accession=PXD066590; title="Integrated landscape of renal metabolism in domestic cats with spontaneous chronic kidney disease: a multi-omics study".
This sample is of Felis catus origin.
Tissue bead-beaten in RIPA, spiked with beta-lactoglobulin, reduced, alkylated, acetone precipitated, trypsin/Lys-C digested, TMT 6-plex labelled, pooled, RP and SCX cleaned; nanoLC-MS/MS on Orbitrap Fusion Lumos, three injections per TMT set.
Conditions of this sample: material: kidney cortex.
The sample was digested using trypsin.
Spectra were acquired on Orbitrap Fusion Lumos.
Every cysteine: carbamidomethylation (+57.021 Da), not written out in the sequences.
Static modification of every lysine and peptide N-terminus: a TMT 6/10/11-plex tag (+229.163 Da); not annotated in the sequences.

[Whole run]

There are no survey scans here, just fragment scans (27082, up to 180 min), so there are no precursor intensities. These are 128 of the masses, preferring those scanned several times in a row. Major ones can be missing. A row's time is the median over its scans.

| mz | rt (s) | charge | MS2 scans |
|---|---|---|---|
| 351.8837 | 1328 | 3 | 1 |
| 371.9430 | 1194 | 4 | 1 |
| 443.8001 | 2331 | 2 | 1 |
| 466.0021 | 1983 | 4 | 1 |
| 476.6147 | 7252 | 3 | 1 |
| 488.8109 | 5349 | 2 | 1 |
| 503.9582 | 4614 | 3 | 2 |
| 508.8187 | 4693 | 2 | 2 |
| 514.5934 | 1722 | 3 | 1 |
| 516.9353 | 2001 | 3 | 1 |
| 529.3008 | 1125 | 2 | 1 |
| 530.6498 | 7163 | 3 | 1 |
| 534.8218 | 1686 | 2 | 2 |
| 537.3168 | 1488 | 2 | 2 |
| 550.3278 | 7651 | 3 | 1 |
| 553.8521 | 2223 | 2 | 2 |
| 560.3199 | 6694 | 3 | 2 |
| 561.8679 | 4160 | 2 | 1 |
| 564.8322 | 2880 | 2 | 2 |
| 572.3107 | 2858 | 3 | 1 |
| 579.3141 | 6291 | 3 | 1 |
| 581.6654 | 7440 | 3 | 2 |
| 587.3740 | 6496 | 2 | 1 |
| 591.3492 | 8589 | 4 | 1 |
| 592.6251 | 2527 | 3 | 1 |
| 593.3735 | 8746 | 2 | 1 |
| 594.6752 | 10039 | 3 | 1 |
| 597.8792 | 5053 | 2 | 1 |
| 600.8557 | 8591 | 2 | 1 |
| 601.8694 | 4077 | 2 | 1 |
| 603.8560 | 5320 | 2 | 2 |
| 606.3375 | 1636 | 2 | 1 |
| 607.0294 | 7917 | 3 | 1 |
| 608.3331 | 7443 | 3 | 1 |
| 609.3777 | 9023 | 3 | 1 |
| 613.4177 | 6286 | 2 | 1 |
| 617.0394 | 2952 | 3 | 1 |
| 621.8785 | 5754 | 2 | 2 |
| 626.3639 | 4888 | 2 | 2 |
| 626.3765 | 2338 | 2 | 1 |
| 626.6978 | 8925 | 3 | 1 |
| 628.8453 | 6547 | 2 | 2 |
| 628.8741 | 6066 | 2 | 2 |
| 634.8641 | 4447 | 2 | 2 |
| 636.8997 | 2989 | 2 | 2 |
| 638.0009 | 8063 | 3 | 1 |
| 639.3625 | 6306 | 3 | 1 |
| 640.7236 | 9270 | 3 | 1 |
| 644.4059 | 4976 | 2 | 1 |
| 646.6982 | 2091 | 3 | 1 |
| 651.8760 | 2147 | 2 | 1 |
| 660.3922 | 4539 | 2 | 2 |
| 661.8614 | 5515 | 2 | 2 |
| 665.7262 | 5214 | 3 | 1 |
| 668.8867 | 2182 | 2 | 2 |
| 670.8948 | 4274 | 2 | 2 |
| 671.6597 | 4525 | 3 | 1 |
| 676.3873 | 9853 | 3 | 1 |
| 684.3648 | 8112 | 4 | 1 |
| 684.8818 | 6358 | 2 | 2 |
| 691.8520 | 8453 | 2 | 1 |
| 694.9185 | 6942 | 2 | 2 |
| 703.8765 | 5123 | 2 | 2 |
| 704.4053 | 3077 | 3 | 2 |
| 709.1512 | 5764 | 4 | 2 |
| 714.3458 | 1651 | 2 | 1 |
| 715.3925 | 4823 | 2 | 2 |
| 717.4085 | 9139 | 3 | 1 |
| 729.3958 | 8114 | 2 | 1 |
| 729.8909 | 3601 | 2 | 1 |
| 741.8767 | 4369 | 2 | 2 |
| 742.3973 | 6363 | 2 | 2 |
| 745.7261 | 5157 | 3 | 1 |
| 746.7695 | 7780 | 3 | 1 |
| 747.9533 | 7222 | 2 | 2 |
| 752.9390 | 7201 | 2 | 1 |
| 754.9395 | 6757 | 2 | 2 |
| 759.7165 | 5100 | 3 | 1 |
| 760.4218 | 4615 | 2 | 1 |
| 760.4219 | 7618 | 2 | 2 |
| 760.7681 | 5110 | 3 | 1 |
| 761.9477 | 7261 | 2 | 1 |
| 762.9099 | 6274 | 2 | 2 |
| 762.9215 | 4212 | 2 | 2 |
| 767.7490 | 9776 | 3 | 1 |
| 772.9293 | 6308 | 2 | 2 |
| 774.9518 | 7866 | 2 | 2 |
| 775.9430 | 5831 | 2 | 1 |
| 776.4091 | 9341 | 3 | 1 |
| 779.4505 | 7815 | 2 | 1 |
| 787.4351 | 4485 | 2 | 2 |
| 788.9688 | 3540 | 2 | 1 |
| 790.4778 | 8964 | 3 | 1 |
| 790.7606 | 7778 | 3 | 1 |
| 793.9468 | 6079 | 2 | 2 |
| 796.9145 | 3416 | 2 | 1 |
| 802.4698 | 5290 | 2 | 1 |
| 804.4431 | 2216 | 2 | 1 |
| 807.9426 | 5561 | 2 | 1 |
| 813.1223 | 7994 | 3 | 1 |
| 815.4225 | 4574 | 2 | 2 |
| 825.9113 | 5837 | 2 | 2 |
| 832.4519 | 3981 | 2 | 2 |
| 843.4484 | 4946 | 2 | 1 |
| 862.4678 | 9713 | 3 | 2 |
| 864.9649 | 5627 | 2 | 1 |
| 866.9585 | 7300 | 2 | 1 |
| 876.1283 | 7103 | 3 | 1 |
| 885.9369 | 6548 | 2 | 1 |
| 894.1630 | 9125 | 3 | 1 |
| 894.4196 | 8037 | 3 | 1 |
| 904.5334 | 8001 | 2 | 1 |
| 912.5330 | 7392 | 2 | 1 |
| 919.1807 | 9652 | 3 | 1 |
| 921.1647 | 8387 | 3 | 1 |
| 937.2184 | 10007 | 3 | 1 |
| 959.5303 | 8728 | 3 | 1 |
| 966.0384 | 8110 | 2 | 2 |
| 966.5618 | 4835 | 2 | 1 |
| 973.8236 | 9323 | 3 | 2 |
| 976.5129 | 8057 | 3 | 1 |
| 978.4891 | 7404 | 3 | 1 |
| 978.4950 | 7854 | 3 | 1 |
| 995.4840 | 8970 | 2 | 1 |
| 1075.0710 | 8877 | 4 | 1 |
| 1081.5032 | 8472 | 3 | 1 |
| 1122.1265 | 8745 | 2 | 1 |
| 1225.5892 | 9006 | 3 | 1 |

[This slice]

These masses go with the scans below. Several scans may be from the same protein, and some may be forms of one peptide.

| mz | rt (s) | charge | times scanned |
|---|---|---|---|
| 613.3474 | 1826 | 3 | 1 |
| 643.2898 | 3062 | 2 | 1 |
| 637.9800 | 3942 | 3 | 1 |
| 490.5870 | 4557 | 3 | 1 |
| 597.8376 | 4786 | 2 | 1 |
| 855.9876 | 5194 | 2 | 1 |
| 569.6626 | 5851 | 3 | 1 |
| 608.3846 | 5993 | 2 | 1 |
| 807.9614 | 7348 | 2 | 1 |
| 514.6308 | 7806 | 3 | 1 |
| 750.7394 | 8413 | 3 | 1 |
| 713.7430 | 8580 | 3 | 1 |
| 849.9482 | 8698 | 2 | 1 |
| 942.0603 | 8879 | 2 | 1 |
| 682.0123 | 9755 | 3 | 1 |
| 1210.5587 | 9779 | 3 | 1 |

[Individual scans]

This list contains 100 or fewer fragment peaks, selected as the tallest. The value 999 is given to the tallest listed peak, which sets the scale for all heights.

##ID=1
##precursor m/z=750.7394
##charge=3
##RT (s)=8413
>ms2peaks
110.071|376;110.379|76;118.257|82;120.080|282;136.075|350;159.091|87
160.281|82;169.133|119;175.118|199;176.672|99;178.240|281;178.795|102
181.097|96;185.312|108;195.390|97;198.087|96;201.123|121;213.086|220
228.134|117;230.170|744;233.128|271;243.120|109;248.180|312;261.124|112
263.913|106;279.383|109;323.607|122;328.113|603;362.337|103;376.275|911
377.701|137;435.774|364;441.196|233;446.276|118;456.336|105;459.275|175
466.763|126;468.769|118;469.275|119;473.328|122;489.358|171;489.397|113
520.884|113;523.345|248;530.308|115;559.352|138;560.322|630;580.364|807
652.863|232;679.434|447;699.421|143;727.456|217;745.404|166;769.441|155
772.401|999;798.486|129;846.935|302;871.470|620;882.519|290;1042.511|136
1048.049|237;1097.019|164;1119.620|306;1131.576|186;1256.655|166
Possible peptides:
#1 ASATPDVPYPDDLVGFK 99%
Matched peaks: 120.080 = Imm-F, 136.075 = Imm-Y, 230.170 = tag ion, 328.113 = internal PDD, 376.275 = y1, 441.196 = internal PDDL, 459.275 = b3, 523.345 = y2, 560.322 = b4, 580.364 = y3, 679.434 = y4, 772.401 = b6, 871.470 = b7, 1119.620 = y8, 1131.576 = b9

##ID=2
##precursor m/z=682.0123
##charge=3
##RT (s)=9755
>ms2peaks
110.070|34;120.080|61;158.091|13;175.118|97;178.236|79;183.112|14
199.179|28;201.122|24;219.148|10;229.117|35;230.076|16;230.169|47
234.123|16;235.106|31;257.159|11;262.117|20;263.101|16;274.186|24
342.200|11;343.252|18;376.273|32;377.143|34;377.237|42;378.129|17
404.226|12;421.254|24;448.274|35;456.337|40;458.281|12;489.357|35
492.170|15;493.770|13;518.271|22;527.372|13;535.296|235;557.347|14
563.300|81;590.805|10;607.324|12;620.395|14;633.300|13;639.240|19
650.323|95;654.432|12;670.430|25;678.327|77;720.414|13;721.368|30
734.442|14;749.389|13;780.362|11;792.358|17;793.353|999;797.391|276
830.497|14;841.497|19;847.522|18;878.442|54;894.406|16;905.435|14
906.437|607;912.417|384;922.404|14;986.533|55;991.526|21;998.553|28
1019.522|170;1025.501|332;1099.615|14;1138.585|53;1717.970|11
Possible peptides:
#1 FADDDLIIDFDNFVR 99%
Matched peaks: 120.080 = Imm-F, 158.091 = y1-NH3, 175.118 = y1, 201.122 = internal DL-CO, 229.117 = internal DL, 230.076 = internal DN, 230.169 = tag ion, 234.123 = internal NF-CO, 235.106 = internal DF-CO, 257.159 = y2-NH3, 262.117 = internal NF, 263.101 = internal DF, 274.186 = y2, 342.200 = internal DLI, 377.143 = internal FDN, 377.237 = b1, 378.129 = internal DFD, 404.226 = y3-NH3, 421.254 = y3, 448.274 = b2, 492.170 = internal DFDN, 518.271 = y4-NH3, 535.296 = y4, 563.300 = b3, 633.300 = y5-NH3, 650.323 = y5, 678.327 = b4, 780.362 = y6-NH3, 793.353 = b5, 797.391 = y6, 878.442 = a6, 894.406 = y7-H2O, 906.437 = b6, 912.417 = y7, 991.526 = a7, 1019.522 = b7, 1025.501 = y8, 1138.585 = y9
Probably mixed in: LDVLSNDLVINMLK, 3+, precursor 682.41. Ions: 376.273 = y1, 458.281 = b2, 489.357 = y2, 557.347 = b3, 620.395 = y3, 670.430 = b4, 734.442 = y4, 847.522 = y5, 986.533 = b7, 1099.615 = b8

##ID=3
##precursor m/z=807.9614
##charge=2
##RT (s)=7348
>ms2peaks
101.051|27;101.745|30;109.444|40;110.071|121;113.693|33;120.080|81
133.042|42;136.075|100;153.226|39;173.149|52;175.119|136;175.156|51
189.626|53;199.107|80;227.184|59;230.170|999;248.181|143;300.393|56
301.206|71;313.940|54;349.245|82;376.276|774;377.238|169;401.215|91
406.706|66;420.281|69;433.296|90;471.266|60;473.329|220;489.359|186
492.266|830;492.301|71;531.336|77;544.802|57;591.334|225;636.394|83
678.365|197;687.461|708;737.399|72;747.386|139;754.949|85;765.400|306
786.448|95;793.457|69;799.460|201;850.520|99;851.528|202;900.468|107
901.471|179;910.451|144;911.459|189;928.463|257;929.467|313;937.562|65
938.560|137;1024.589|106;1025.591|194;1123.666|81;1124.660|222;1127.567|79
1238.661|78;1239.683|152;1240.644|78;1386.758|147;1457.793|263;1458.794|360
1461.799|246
Possible peptides:
#1 FDVSSYPTLK 99%
Matched peaks: 120.080 = Imm-F, 136.075 = Imm-Y, 199.107 = internal PT, 230.170 = tag ion, 349.245 = a1, 376.276 = y1, 377.238 = b1, 489.359 = y2, 492.266 = b2, 591.334 = b3, 678.365 = b4, 687.461 = y4, 737.399 = a5, 747.386 = b5-H2O, 765.400 = b5, 850.520 = y5, 900.468 = a6, 910.451 = b6-H2O, 928.463 = b6, 937.562 = y6, 1024.589 = y7, 1123.666 = y8

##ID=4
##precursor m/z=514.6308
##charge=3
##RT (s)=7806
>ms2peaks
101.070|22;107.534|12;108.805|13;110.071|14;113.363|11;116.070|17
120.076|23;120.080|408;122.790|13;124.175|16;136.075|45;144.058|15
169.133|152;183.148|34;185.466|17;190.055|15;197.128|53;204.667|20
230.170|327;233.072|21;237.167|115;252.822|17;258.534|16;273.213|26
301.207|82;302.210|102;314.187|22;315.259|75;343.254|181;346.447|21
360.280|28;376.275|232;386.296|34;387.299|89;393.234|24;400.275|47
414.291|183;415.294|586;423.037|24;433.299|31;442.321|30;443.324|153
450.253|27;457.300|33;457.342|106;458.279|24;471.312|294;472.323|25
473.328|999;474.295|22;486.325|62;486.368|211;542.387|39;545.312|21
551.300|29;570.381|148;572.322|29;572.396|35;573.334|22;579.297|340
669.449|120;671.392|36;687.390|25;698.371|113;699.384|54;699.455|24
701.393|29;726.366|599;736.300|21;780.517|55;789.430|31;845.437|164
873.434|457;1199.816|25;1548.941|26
Possible peptides:
#1 YGEFFPVPK 99%
Matched peaks: 120.080 = Imm-F, 136.075 = Imm-Y, 169.133 = internal PV-CO, 197.128 = internal PV, 230.170 = tag ion, 237.167 = y2++, 376.275 = y1, 393.234 = b1, 450.253 = b2, 473.328 = y2, 551.300 = a3, 572.396 = y3, 579.297 = b3, 669.449 = y4, 698.371 = a4, 726.366 = b4, 845.437 = a5, 873.434 = b5

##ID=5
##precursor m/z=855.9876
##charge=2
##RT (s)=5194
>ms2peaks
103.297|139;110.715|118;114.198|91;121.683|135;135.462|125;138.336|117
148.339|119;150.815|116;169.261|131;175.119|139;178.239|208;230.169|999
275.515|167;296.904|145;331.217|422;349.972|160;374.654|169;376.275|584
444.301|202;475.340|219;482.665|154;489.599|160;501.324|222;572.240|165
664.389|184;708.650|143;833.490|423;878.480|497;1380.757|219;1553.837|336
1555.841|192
Possible peptides:
#1 TLGYVDEAGTVK 99%
Matched peaks: 230.169 = tag ion, 331.217 = b1, 376.275 = y1, 444.301 = b2, 475.340 = y2, 501.324 = b3, 664.389 = b4, 833.490 = y6, 878.480 = b6, 1380.757 = y11

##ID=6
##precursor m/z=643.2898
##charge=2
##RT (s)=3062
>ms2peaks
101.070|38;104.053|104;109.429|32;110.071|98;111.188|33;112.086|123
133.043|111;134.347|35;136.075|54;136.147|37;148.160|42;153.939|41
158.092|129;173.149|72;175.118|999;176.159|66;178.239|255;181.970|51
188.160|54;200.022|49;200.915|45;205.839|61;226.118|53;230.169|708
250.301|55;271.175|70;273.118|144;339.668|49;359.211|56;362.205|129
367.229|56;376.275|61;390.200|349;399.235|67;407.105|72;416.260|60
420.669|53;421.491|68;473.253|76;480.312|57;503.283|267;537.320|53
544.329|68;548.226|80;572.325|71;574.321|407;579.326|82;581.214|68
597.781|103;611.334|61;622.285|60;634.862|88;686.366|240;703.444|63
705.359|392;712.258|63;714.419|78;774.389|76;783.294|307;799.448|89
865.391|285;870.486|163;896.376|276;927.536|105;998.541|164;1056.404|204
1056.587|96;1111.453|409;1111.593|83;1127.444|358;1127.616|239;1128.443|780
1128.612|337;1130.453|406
Possible peptides:
#1 CIAMCMDR 99%
Matched peaks: 104.053 = Imm-M, 112.086 = Imm-R-NH3, 133.043 = Imm-C(cam), 158.092 = y1-NH3, 175.118 = y1, 230.169 = tag ion, 273.118 = y2-NH3, 362.205 = a1, 390.200 = b1, 407.105 = internal CMD, 503.283 = b2, 574.321 = b3, 581.214 = y4, 705.359 = b4, 712.258 = y5, 783.294 = y6, 865.391 = b5, 896.376 = y7, 1111.453 = b7
Probably mixed in: ENVNLAQIR, 2+, precursor 643.38. Ions: 416.260 = y3, 473.253 = b2, 572.325 = b3, 686.366 = b4, 714.419 = y6, 799.448 = b5, 870.486 = b6, 927.536 = y8, 998.541 = b7

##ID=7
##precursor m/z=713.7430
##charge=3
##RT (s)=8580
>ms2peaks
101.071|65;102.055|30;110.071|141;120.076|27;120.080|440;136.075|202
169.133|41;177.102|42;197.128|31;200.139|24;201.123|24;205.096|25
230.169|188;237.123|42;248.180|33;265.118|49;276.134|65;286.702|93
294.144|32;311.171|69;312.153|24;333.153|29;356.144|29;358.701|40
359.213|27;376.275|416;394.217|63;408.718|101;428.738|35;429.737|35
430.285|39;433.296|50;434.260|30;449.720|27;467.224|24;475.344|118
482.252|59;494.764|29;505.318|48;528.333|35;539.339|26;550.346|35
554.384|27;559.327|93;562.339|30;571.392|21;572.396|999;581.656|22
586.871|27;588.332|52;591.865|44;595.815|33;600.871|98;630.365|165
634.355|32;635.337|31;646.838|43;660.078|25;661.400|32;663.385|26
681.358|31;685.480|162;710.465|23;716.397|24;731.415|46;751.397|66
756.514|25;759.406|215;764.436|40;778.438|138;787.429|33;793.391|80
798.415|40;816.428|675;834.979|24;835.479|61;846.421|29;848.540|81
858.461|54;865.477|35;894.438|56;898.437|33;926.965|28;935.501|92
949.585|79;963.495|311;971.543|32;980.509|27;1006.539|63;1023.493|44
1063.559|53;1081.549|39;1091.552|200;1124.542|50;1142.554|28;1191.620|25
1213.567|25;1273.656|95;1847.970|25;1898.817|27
Possible peptides:
#1 SLEAEGFQVTYLPVK 99%
Matched peaks: 101.071 = Imm-Q, 102.055 = Imm-E, 120.080 = Imm-F, 136.075 = Imm-Y, 169.133 = internal PV-CO, 177.102 = internal GF-CO, 197.128 = internal PV, 201.123 = internal VT, 205.096 = internal GF, 230.169 = tag ion, 237.123 = internal TY-CO, 265.118 = internal TY, 276.134 = internal FQ, 286.702 = y3++, 333.153 = internal GFQ, 376.275 = y1, 430.285 = b2, 475.344 = y2, 554.384 = y3-H2O, 559.327 = b3, 572.396 = y3, 630.365 = b4, 685.480 = y4, 731.415 = a5, 759.406 = b5, 798.415 = b6-H2O, 816.428 = b6, 848.540 = y5, 935.501 = a7, 949.585 = y6, 963.495 = b7, 1063.559 = a8, 1091.552 = b8, 1273.656 = b10-H2O
Probably mixed in: GFPGYM[Oxidation]YTDLATIYER, 3+, precursor 714.69. Ions: 434.260 = b2, 467.224 = y3, 588.332 = b4, 681.358 = y5, 751.397 = b5, 865.477 = y7, 1081.549 = y9

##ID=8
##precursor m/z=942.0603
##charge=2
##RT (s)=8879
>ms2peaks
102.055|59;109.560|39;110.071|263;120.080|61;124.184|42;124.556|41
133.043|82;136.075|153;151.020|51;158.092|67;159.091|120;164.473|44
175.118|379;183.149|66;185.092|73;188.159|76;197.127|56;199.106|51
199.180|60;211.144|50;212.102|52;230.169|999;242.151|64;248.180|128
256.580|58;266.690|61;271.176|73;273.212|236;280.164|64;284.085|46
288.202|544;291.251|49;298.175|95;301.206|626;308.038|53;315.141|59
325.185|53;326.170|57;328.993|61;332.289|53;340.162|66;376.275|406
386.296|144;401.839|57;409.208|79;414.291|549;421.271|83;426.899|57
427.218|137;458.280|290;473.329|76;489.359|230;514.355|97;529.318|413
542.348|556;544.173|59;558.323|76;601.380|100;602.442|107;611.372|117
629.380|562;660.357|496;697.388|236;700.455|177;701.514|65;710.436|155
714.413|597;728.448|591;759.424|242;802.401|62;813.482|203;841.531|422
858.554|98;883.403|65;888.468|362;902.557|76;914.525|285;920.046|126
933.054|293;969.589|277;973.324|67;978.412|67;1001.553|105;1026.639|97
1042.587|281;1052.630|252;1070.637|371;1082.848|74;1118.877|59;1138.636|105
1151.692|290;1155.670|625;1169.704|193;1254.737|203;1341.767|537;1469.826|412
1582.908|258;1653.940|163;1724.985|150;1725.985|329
Possible peptides:
#1 ALQSVLQTVPLSELR 99%
Matched peaks: 102.055 = Imm-E, 158.092 = y1-NH3, 175.118 = y1, 183.149 = internal PL-CO, 197.127 = internal VP, 211.144 = internal PL, 230.169 = tag ion, 242.151 = internal LQ, 271.176 = y2-NH3, 273.212 = a1, 280.164 = internal TVP-H2O, 288.202 = y2, 298.175 = internal TVP, 301.206 = b1, 386.296 = a2, 414.291 = b2, 427.218 = internal PLSE, 514.355 = a3, 542.348 = b3, 611.372 = b4-H2O, 629.380 = b4, 697.388 = y6-NH3, 700.455 = a5, 710.436 = b5-H2O, 714.413 = y6, 728.448 = b5, 813.482 = y7, 841.531 = b6, 914.525 = y8, 933.054 = p-H2O++, 969.589 = b7, 1042.587 = y9, 1052.630 = b8-H2O, 1070.637 = b8, 1138.636 = y10-NH3, 1151.692 = b9-H2O, 1155.670 = y10, 1169.704 = b9, 1254.737 = y11, 1341.767 = y12, 1469.826 = y13, 1582.908 = y14

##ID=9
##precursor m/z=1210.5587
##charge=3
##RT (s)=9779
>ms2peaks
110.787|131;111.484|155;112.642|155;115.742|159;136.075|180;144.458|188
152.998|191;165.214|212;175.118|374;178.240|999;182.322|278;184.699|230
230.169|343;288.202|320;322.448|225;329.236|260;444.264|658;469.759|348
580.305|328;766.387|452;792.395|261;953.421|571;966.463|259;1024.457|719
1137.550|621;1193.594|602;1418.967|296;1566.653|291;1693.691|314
Possible peptides:
#1 VN[Deamidated]GCYEALSGGATTEGFEDFTGGIAEWYELR 90%
Matched peaks: 136.075 = Imm-Y, 175.118 = y1, 230.169 = tag ion, 288.202 = y2, 329.236 = b1, 444.264 = b2, 580.305 = y4, 766.387 = y5, 953.421 = b6, 966.463 = y7, 1024.457 = b7, 1137.550 = b8, 1193.594 = y10

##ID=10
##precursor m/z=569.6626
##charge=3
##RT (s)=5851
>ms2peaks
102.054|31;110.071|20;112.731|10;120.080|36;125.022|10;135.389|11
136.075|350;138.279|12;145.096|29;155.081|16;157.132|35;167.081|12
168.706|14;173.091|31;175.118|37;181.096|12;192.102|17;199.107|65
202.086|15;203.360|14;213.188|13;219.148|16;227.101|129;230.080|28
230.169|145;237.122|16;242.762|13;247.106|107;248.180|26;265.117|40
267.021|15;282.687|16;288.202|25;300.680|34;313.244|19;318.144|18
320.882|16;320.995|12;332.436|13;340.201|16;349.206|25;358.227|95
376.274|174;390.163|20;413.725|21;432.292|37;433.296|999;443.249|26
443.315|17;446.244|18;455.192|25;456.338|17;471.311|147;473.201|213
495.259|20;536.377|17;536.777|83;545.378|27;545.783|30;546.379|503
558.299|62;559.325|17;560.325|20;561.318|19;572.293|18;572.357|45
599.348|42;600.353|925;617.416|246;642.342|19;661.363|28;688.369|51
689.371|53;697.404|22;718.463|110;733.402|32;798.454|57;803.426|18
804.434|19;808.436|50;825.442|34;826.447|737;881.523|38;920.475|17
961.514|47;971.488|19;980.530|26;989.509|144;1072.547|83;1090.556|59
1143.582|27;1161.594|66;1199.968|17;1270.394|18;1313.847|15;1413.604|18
Possible peptides:
#1 QLEPEYTALGK 99%
Matched peaks: 102.054 = Imm-E, 136.075 = Imm-Y, 145.096 = internal TA-CO, 155.081 = internal TA-H2O, 173.091 = internal TA, 199.107 = internal EP-CO, 227.101 = internal EP, 230.169 = tag ion, 237.122 = internal YT-CO, 247.106 = internal YT-H2O, 265.117 = internal YT, 358.227 = b1, 376.274 = y1, 390.163 = internal PEY, 433.296 = y2, 443.315 = a2, 471.311 = b2, 546.379 = y3, 572.357 = a3, 600.353 = b3, 617.416 = y4, 697.404 = b4, 718.463 = y5, 798.454 = a5, 808.436 = b5-H2O, 826.447 = b5, 881.523 = y6, 961.514 = a6, 989.509 = b6, 1072.547 = b7-H2O, 1090.556 = b7, 1143.582 = b8-H2O, 1161.594 = b8

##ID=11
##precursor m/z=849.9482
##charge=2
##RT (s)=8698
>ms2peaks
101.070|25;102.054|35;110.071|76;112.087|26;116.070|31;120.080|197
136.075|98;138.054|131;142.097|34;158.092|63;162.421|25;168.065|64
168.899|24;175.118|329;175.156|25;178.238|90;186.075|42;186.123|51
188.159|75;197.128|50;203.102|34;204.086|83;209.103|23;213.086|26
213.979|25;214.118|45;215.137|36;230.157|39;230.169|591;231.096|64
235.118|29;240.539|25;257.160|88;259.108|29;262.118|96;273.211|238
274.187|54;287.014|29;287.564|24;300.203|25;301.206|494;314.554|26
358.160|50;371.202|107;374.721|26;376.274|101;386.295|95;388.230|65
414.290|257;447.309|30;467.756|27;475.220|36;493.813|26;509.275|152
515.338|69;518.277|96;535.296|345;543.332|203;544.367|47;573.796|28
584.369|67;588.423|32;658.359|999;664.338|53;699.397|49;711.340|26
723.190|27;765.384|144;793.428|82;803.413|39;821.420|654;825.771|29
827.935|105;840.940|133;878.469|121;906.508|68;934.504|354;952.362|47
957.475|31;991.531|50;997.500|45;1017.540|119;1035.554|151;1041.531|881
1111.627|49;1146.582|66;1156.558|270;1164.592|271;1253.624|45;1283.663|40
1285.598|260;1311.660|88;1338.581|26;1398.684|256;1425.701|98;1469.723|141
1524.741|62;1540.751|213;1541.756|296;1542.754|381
Possible peptides:
#1 ALEDYITEFNVR 99%
Matched peaks: 102.054 = Imm-E, 112.087 = Imm-R-NH3, 120.080 = Imm-F, 136.075 = Imm-Y, 158.092 = y1-NH3, 175.118 = y1, 186.123 = internal NV-CO, 197.128 = internal IT-H2O, 203.102 = internal TE-CO, 213.086 = internal TE-H2O, 214.118 = internal NV, 215.137 = internal IT, 230.169 = tag ion, 231.096 = internal TE, 257.160 = y2-NH3, 262.118 = internal FN, 273.211 = a1, 274.187 = y2, 301.206 = b1, 358.160 = internal LED, 371.202 = y3-NH3, 386.295 = a2, 388.230 = y3, 414.290 = b2, 515.338 = a3, 535.296 = y4, 543.332 = b3, 658.359 = b4, 664.338 = y5, 765.384 = y6, 793.428 = a5, 803.413 = b5-H2O, 821.420 = b5, 840.940 = p-H2O++, 878.469 = y7, 906.508 = a6, 934.504 = b6, 1017.540 = b7-H2O, 1035.554 = b7, 1041.531 = y8, 1146.582 = b8-H2O, 1156.558 = y9, 1164.592 = b8, 1283.663 = a9, 1285.598 = y10, 1311.660 = b9, 1398.684 = y11, 1425.701 = b10

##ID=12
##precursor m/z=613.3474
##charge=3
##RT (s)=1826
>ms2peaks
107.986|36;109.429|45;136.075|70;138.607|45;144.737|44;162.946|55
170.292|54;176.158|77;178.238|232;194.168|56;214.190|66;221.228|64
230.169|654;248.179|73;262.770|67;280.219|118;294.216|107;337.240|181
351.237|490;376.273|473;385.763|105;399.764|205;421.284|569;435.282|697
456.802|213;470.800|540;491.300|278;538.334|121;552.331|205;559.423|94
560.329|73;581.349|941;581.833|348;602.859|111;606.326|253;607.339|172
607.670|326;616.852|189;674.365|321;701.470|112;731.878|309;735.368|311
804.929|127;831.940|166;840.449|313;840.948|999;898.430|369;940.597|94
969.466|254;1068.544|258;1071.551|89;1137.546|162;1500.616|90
Possible peptides: no confident match

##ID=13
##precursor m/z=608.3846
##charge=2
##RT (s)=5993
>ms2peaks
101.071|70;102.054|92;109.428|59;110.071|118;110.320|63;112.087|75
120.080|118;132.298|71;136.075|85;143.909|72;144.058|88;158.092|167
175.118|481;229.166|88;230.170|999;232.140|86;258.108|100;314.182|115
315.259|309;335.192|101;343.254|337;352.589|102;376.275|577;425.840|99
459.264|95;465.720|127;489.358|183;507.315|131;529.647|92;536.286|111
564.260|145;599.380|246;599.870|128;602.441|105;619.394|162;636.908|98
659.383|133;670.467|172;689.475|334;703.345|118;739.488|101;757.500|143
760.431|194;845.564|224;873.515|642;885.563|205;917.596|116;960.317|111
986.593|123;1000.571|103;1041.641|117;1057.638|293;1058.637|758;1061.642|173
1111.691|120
Possible peptides:
#1 ILTLSQVGR 99%
Matched peaks: 101.071 = Imm-Q, 112.087 = Imm-R-NH3, 158.092 = y1-NH3, 175.118 = y1, 230.170 = tag ion, 232.140 = y2, 314.182 = y3-NH3, 315.259 = a1, 343.254 = b1, 459.264 = y4, 599.380 = p-H2O++, 599.870 = p-NH3++, 659.383 = y6, 670.467 = b4, 739.488 = b5-H2O, 757.500 = b5, 760.431 = y7, 873.515 = y8, 885.563 = b6, 1041.641 = b8

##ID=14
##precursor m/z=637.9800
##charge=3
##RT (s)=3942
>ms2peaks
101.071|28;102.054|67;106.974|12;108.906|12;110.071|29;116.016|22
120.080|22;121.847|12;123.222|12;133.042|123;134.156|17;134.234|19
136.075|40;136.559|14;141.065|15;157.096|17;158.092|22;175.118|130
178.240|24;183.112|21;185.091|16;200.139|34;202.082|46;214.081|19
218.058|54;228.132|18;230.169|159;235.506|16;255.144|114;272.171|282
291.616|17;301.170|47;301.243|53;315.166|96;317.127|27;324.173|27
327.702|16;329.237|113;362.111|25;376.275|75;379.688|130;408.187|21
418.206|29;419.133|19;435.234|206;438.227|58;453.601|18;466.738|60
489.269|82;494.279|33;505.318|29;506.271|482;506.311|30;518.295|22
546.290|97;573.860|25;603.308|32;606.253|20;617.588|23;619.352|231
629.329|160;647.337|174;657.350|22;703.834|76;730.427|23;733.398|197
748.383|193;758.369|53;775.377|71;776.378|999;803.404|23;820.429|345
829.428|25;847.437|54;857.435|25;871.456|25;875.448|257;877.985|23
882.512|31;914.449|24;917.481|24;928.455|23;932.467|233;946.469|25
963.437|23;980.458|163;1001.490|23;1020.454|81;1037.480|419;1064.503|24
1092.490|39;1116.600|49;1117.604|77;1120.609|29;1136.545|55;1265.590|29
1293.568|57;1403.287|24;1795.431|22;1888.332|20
Possible peptides:
#1 VCGTEVGCSNIAYPR 99%
Matched peaks: 102.054 = Imm-E, 133.042 = Imm-C(cam), 136.075 = Imm-Y, 157.096 = internal VG, 158.092 = y1-NH3, 175.118 = y1, 200.139 = internal NI-CO, 202.082 = internal SN, 218.058 = internal CG, 228.132 = internal NI, 230.169 = tag ion, 255.144 = y2-NH3, 272.171 = y2, 301.243 = a1, 315.166 = internal SNI, 317.127 = internal VGC, 329.237 = b1, 362.111 = internal CSN, 418.206 = y3-NH3, 419.133 = internal GCSN, 435.234 = y3, 489.269 = b2, 506.271 = y4, 518.295 = a3, 546.290 = b3, 619.352 = y5, 629.329 = b4-H2O, 647.337 = b4, 733.398 = y6, 748.383 = a5, 758.369 = b5-H2O, 776.378 = b5, 803.404 = y7-NH3, 820.429 = y7, 857.435 = b6-H2O, 875.448 = b6, 914.449 = b7-H2O, 932.467 = b7, 963.437 = y8-NH3, 980.458 = y8, 1020.454 = y9-NH3, 1037.480 = y9, 1064.503 = a8, 1092.490 = b8, 1136.545 = y10, 1265.590 = y11, 1293.568 = b10

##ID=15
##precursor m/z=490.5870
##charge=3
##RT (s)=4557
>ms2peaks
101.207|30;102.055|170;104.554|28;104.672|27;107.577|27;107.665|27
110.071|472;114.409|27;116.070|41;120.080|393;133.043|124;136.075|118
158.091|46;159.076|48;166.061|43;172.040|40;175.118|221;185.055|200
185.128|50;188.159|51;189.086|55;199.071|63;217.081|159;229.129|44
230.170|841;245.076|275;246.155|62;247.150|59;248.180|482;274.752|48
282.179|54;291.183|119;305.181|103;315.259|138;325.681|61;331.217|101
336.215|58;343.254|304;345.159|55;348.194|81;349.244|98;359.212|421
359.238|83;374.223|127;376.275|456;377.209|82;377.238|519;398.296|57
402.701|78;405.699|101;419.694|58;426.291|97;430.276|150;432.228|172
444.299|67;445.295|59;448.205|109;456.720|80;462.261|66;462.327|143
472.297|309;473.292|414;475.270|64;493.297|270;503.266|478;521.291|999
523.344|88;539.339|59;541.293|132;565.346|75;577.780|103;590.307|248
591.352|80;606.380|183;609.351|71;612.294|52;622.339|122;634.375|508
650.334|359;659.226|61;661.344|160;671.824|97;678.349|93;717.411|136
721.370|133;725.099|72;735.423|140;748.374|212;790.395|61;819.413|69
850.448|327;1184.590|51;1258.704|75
Possible peptides:
#1 SDAFASACALAR selected as M+1 99%
Matched peaks: 120.080 = Imm-F, 133.043 = Imm-C(cam), 158.091 = y1-NH3, 175.118 = y1, 229.129 = y2-NH3, 230.170 = tag ion, 246.155 = y2, 345.159 = internal CAL, 359.238 = y3, 430.276 = y4, 432.228 = b2, 475.270 = a3, 503.266 = b3, 590.307 = y5, 622.339 = a4, 650.334 = b4, 661.344 = y6, 721.370 = b5, 748.374 = y7, 790.395 = b6-H2O, 819.413 = y8

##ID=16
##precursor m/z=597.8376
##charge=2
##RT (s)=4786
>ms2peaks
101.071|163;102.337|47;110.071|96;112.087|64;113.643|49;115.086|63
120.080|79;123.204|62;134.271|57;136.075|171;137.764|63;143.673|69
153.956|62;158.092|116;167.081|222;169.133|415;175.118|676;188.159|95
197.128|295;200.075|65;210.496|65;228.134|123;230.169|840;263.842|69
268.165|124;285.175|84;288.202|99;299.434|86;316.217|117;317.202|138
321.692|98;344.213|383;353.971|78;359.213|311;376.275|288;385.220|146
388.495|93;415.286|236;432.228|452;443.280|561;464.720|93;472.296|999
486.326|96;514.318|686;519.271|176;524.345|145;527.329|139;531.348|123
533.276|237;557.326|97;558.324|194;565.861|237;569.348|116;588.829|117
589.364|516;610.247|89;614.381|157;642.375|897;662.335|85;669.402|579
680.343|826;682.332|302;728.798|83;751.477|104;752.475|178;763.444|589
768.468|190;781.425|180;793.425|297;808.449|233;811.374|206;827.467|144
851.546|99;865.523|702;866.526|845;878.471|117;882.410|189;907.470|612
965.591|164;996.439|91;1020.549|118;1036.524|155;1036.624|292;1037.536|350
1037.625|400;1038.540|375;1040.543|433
Possible peptides:
#1 SDTFINLR 99%
Matched peaks: 112.087 = Imm-R-NH3, 120.080 = Imm-F, 158.092 = y1-NH3, 175.118 = y1, 230.169 = tag ion, 288.202 = y2, 317.202 = b1, 385.220 = y3-NH3, 432.228 = b2, 533.276 = b3, 588.829 = p-H2O++, 662.335 = b4-H2O, 680.343 = b4, 763.444 = y6, 793.425 = b5, 878.471 = y7, 907.470 = b6, 1020.549 = b7

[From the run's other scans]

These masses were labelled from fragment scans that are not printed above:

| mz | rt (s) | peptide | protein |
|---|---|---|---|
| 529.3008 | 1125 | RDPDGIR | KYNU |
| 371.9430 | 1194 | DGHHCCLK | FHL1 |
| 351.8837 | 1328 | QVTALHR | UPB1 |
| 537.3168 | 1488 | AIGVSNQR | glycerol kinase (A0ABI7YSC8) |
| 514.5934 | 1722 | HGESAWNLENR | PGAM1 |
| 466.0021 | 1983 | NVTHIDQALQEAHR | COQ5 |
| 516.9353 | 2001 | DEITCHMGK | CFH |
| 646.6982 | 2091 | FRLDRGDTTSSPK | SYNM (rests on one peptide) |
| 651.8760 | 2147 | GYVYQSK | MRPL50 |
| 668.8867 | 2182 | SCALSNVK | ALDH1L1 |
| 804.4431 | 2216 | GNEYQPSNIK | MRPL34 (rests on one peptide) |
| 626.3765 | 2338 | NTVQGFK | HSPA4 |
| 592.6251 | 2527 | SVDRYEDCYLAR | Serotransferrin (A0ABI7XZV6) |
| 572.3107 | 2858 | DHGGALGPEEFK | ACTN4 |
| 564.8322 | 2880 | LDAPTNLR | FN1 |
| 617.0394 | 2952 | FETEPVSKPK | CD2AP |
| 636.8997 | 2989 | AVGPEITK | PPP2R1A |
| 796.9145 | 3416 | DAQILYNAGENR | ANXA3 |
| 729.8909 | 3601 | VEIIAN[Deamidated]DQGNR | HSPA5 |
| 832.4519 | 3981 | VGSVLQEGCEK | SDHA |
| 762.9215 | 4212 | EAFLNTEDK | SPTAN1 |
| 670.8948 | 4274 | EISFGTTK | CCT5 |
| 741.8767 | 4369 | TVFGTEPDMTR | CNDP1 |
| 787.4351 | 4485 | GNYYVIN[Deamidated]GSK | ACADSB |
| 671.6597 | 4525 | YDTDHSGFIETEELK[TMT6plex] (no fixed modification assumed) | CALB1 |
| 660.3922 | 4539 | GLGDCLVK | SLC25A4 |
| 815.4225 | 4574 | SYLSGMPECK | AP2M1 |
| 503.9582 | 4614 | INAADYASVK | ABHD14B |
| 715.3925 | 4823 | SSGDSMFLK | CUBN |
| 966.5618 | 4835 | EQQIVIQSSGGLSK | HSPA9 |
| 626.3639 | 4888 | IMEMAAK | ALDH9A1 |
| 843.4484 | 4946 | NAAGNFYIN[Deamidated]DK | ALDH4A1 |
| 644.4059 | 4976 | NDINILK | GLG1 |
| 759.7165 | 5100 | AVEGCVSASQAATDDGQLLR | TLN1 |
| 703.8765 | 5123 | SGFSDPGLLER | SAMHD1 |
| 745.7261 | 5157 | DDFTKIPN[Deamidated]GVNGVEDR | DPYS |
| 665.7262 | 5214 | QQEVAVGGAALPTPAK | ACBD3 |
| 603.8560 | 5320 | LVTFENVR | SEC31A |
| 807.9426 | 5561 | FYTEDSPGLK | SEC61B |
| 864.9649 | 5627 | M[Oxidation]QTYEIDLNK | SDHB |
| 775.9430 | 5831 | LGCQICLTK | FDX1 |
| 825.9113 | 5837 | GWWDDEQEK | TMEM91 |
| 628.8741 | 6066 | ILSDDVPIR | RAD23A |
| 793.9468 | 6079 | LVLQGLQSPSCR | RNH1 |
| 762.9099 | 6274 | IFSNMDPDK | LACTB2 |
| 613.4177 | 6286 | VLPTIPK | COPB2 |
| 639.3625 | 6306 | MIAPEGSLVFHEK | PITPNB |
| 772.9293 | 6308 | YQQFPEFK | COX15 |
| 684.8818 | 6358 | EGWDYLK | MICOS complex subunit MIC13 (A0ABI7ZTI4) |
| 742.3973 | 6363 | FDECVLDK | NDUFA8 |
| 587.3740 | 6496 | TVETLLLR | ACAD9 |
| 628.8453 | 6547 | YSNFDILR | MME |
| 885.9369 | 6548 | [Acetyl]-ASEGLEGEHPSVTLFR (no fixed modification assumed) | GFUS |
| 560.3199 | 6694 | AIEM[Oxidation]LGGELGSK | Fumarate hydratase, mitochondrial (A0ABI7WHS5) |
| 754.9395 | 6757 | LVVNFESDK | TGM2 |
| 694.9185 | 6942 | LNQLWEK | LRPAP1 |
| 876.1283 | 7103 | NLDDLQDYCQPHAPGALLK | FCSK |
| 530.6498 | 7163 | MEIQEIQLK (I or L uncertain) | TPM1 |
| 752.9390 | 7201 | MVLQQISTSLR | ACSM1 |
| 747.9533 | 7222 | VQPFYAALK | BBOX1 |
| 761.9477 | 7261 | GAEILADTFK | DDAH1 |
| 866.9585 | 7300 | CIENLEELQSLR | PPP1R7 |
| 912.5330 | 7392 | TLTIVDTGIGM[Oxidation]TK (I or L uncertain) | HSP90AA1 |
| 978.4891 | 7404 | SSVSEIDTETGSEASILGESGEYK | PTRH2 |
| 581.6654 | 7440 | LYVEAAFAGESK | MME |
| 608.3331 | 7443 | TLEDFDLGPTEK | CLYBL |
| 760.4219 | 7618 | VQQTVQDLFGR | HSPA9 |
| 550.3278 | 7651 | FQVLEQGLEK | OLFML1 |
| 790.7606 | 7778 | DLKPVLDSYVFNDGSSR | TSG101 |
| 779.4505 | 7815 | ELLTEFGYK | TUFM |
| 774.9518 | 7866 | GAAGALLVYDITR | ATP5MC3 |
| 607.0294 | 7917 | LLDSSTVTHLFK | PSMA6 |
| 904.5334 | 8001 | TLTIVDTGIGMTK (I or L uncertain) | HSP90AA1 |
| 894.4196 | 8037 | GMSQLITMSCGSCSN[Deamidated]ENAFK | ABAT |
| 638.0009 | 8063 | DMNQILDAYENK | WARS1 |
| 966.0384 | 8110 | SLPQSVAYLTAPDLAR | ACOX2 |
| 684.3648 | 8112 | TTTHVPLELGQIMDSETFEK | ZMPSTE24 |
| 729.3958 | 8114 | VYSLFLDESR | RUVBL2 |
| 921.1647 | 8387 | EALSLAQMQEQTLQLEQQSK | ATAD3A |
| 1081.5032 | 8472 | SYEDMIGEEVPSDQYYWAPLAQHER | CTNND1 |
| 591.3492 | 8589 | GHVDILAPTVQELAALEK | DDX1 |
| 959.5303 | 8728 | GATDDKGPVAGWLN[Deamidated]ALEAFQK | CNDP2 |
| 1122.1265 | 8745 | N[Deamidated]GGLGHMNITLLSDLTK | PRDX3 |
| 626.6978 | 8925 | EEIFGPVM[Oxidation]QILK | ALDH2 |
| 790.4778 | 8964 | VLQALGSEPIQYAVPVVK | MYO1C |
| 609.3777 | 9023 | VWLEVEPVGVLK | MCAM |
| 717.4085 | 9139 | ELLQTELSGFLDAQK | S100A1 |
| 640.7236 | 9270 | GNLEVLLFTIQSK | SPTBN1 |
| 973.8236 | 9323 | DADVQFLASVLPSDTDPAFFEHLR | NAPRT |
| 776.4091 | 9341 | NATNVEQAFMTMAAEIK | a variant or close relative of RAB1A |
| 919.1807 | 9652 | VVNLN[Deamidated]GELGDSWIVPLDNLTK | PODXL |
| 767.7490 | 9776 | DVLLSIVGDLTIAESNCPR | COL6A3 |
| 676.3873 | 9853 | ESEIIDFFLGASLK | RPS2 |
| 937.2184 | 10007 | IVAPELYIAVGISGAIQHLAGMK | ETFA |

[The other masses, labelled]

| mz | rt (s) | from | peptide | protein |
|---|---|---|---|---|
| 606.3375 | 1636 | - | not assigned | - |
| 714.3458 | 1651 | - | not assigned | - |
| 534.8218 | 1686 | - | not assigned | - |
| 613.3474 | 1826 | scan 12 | not assigned | - |
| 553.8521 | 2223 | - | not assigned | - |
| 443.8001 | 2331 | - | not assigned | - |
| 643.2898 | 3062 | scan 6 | CIAMCMDR | TIMM13 |
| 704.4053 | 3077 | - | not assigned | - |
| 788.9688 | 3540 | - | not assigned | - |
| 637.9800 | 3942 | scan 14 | VCGTEVGCSNIAYPR | SLC5A2 |
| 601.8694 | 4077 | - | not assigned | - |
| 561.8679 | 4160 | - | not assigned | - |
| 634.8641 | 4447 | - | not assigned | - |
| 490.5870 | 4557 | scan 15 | SDAFASACALAR selected as M+1 | t-SNARE coiled-coil homology domain-containing protein (A0ABI7WK06) |
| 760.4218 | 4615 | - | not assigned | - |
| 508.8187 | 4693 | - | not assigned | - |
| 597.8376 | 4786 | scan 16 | SDTFINLR | CAPN2 |
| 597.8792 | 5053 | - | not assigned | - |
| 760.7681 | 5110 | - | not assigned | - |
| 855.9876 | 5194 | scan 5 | TLGYVDEAGTVK | SKIV2L |
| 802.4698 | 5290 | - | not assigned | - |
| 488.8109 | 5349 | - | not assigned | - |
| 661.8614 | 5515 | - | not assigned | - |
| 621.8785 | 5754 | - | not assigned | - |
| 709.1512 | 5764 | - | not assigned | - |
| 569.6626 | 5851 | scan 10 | QLEPEYTALGK | PDIA4 |
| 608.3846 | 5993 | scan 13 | ILTLSQVGR | PSMD5 |
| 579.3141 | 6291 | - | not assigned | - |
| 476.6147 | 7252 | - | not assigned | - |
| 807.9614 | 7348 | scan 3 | FDVSSYPTLK | PDIA4 |
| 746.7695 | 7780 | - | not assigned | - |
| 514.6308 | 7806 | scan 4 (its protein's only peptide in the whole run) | YGEFFPVPK | WARS2 (rests on one peptide) |
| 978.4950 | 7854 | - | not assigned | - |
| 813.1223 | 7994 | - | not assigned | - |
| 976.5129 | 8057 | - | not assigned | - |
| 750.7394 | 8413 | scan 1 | ASATPDVPYPDDLVGFK | SKIV2L |
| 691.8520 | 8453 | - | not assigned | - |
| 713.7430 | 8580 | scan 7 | SLEAEGFQVTYLPVK | NFS1 |
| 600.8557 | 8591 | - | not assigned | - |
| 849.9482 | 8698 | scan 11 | ALEDYITEFNVR | Complement component C9 (A0ABI8A5A3) |
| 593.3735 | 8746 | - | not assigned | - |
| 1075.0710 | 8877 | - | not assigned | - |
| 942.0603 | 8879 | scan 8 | ALQSVLQTVPLSELR | PSMD5 |
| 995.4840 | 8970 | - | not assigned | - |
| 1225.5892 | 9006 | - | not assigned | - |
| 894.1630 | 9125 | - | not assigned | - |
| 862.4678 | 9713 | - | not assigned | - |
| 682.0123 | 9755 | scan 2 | FADDDLIIDFDNFVR | CAPN2 |
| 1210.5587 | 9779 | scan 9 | VN[Deamidated]GCYEALSGGATTEGFEDFTGGIAEWYELR | CAPN2 |
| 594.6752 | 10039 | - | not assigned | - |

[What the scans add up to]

- Scans 1 and 5: 2 peptides of Ski2 like RNA helicase (SKIV2L, A0ABI7YWR9). These scans cover residues 889-905 and 1064-1075 of its 1251 residues.
- Scans 2, 9 and 16: 3 peptides of Calpain-2 catalytic subunit (CAPN2, A0ABI7WJN4). These scans cover residues 188-218, 462-469 and 650-664 of its 804 residues.
- Scans 3 and 10: 2 peptides of Protein disulfide-isomerase (PDIA4, A0ABI8A4T8). These scans cover residues 397-406 and 710-720 of its 795 residues.
- Scans 8 and 13: 2 peptides of 26S proteasome non-ATPase regulatory subunit 5 (PSMD5, A0ABI7X074). These scans cover residues 24-38 and 101-109 of its 504 residues.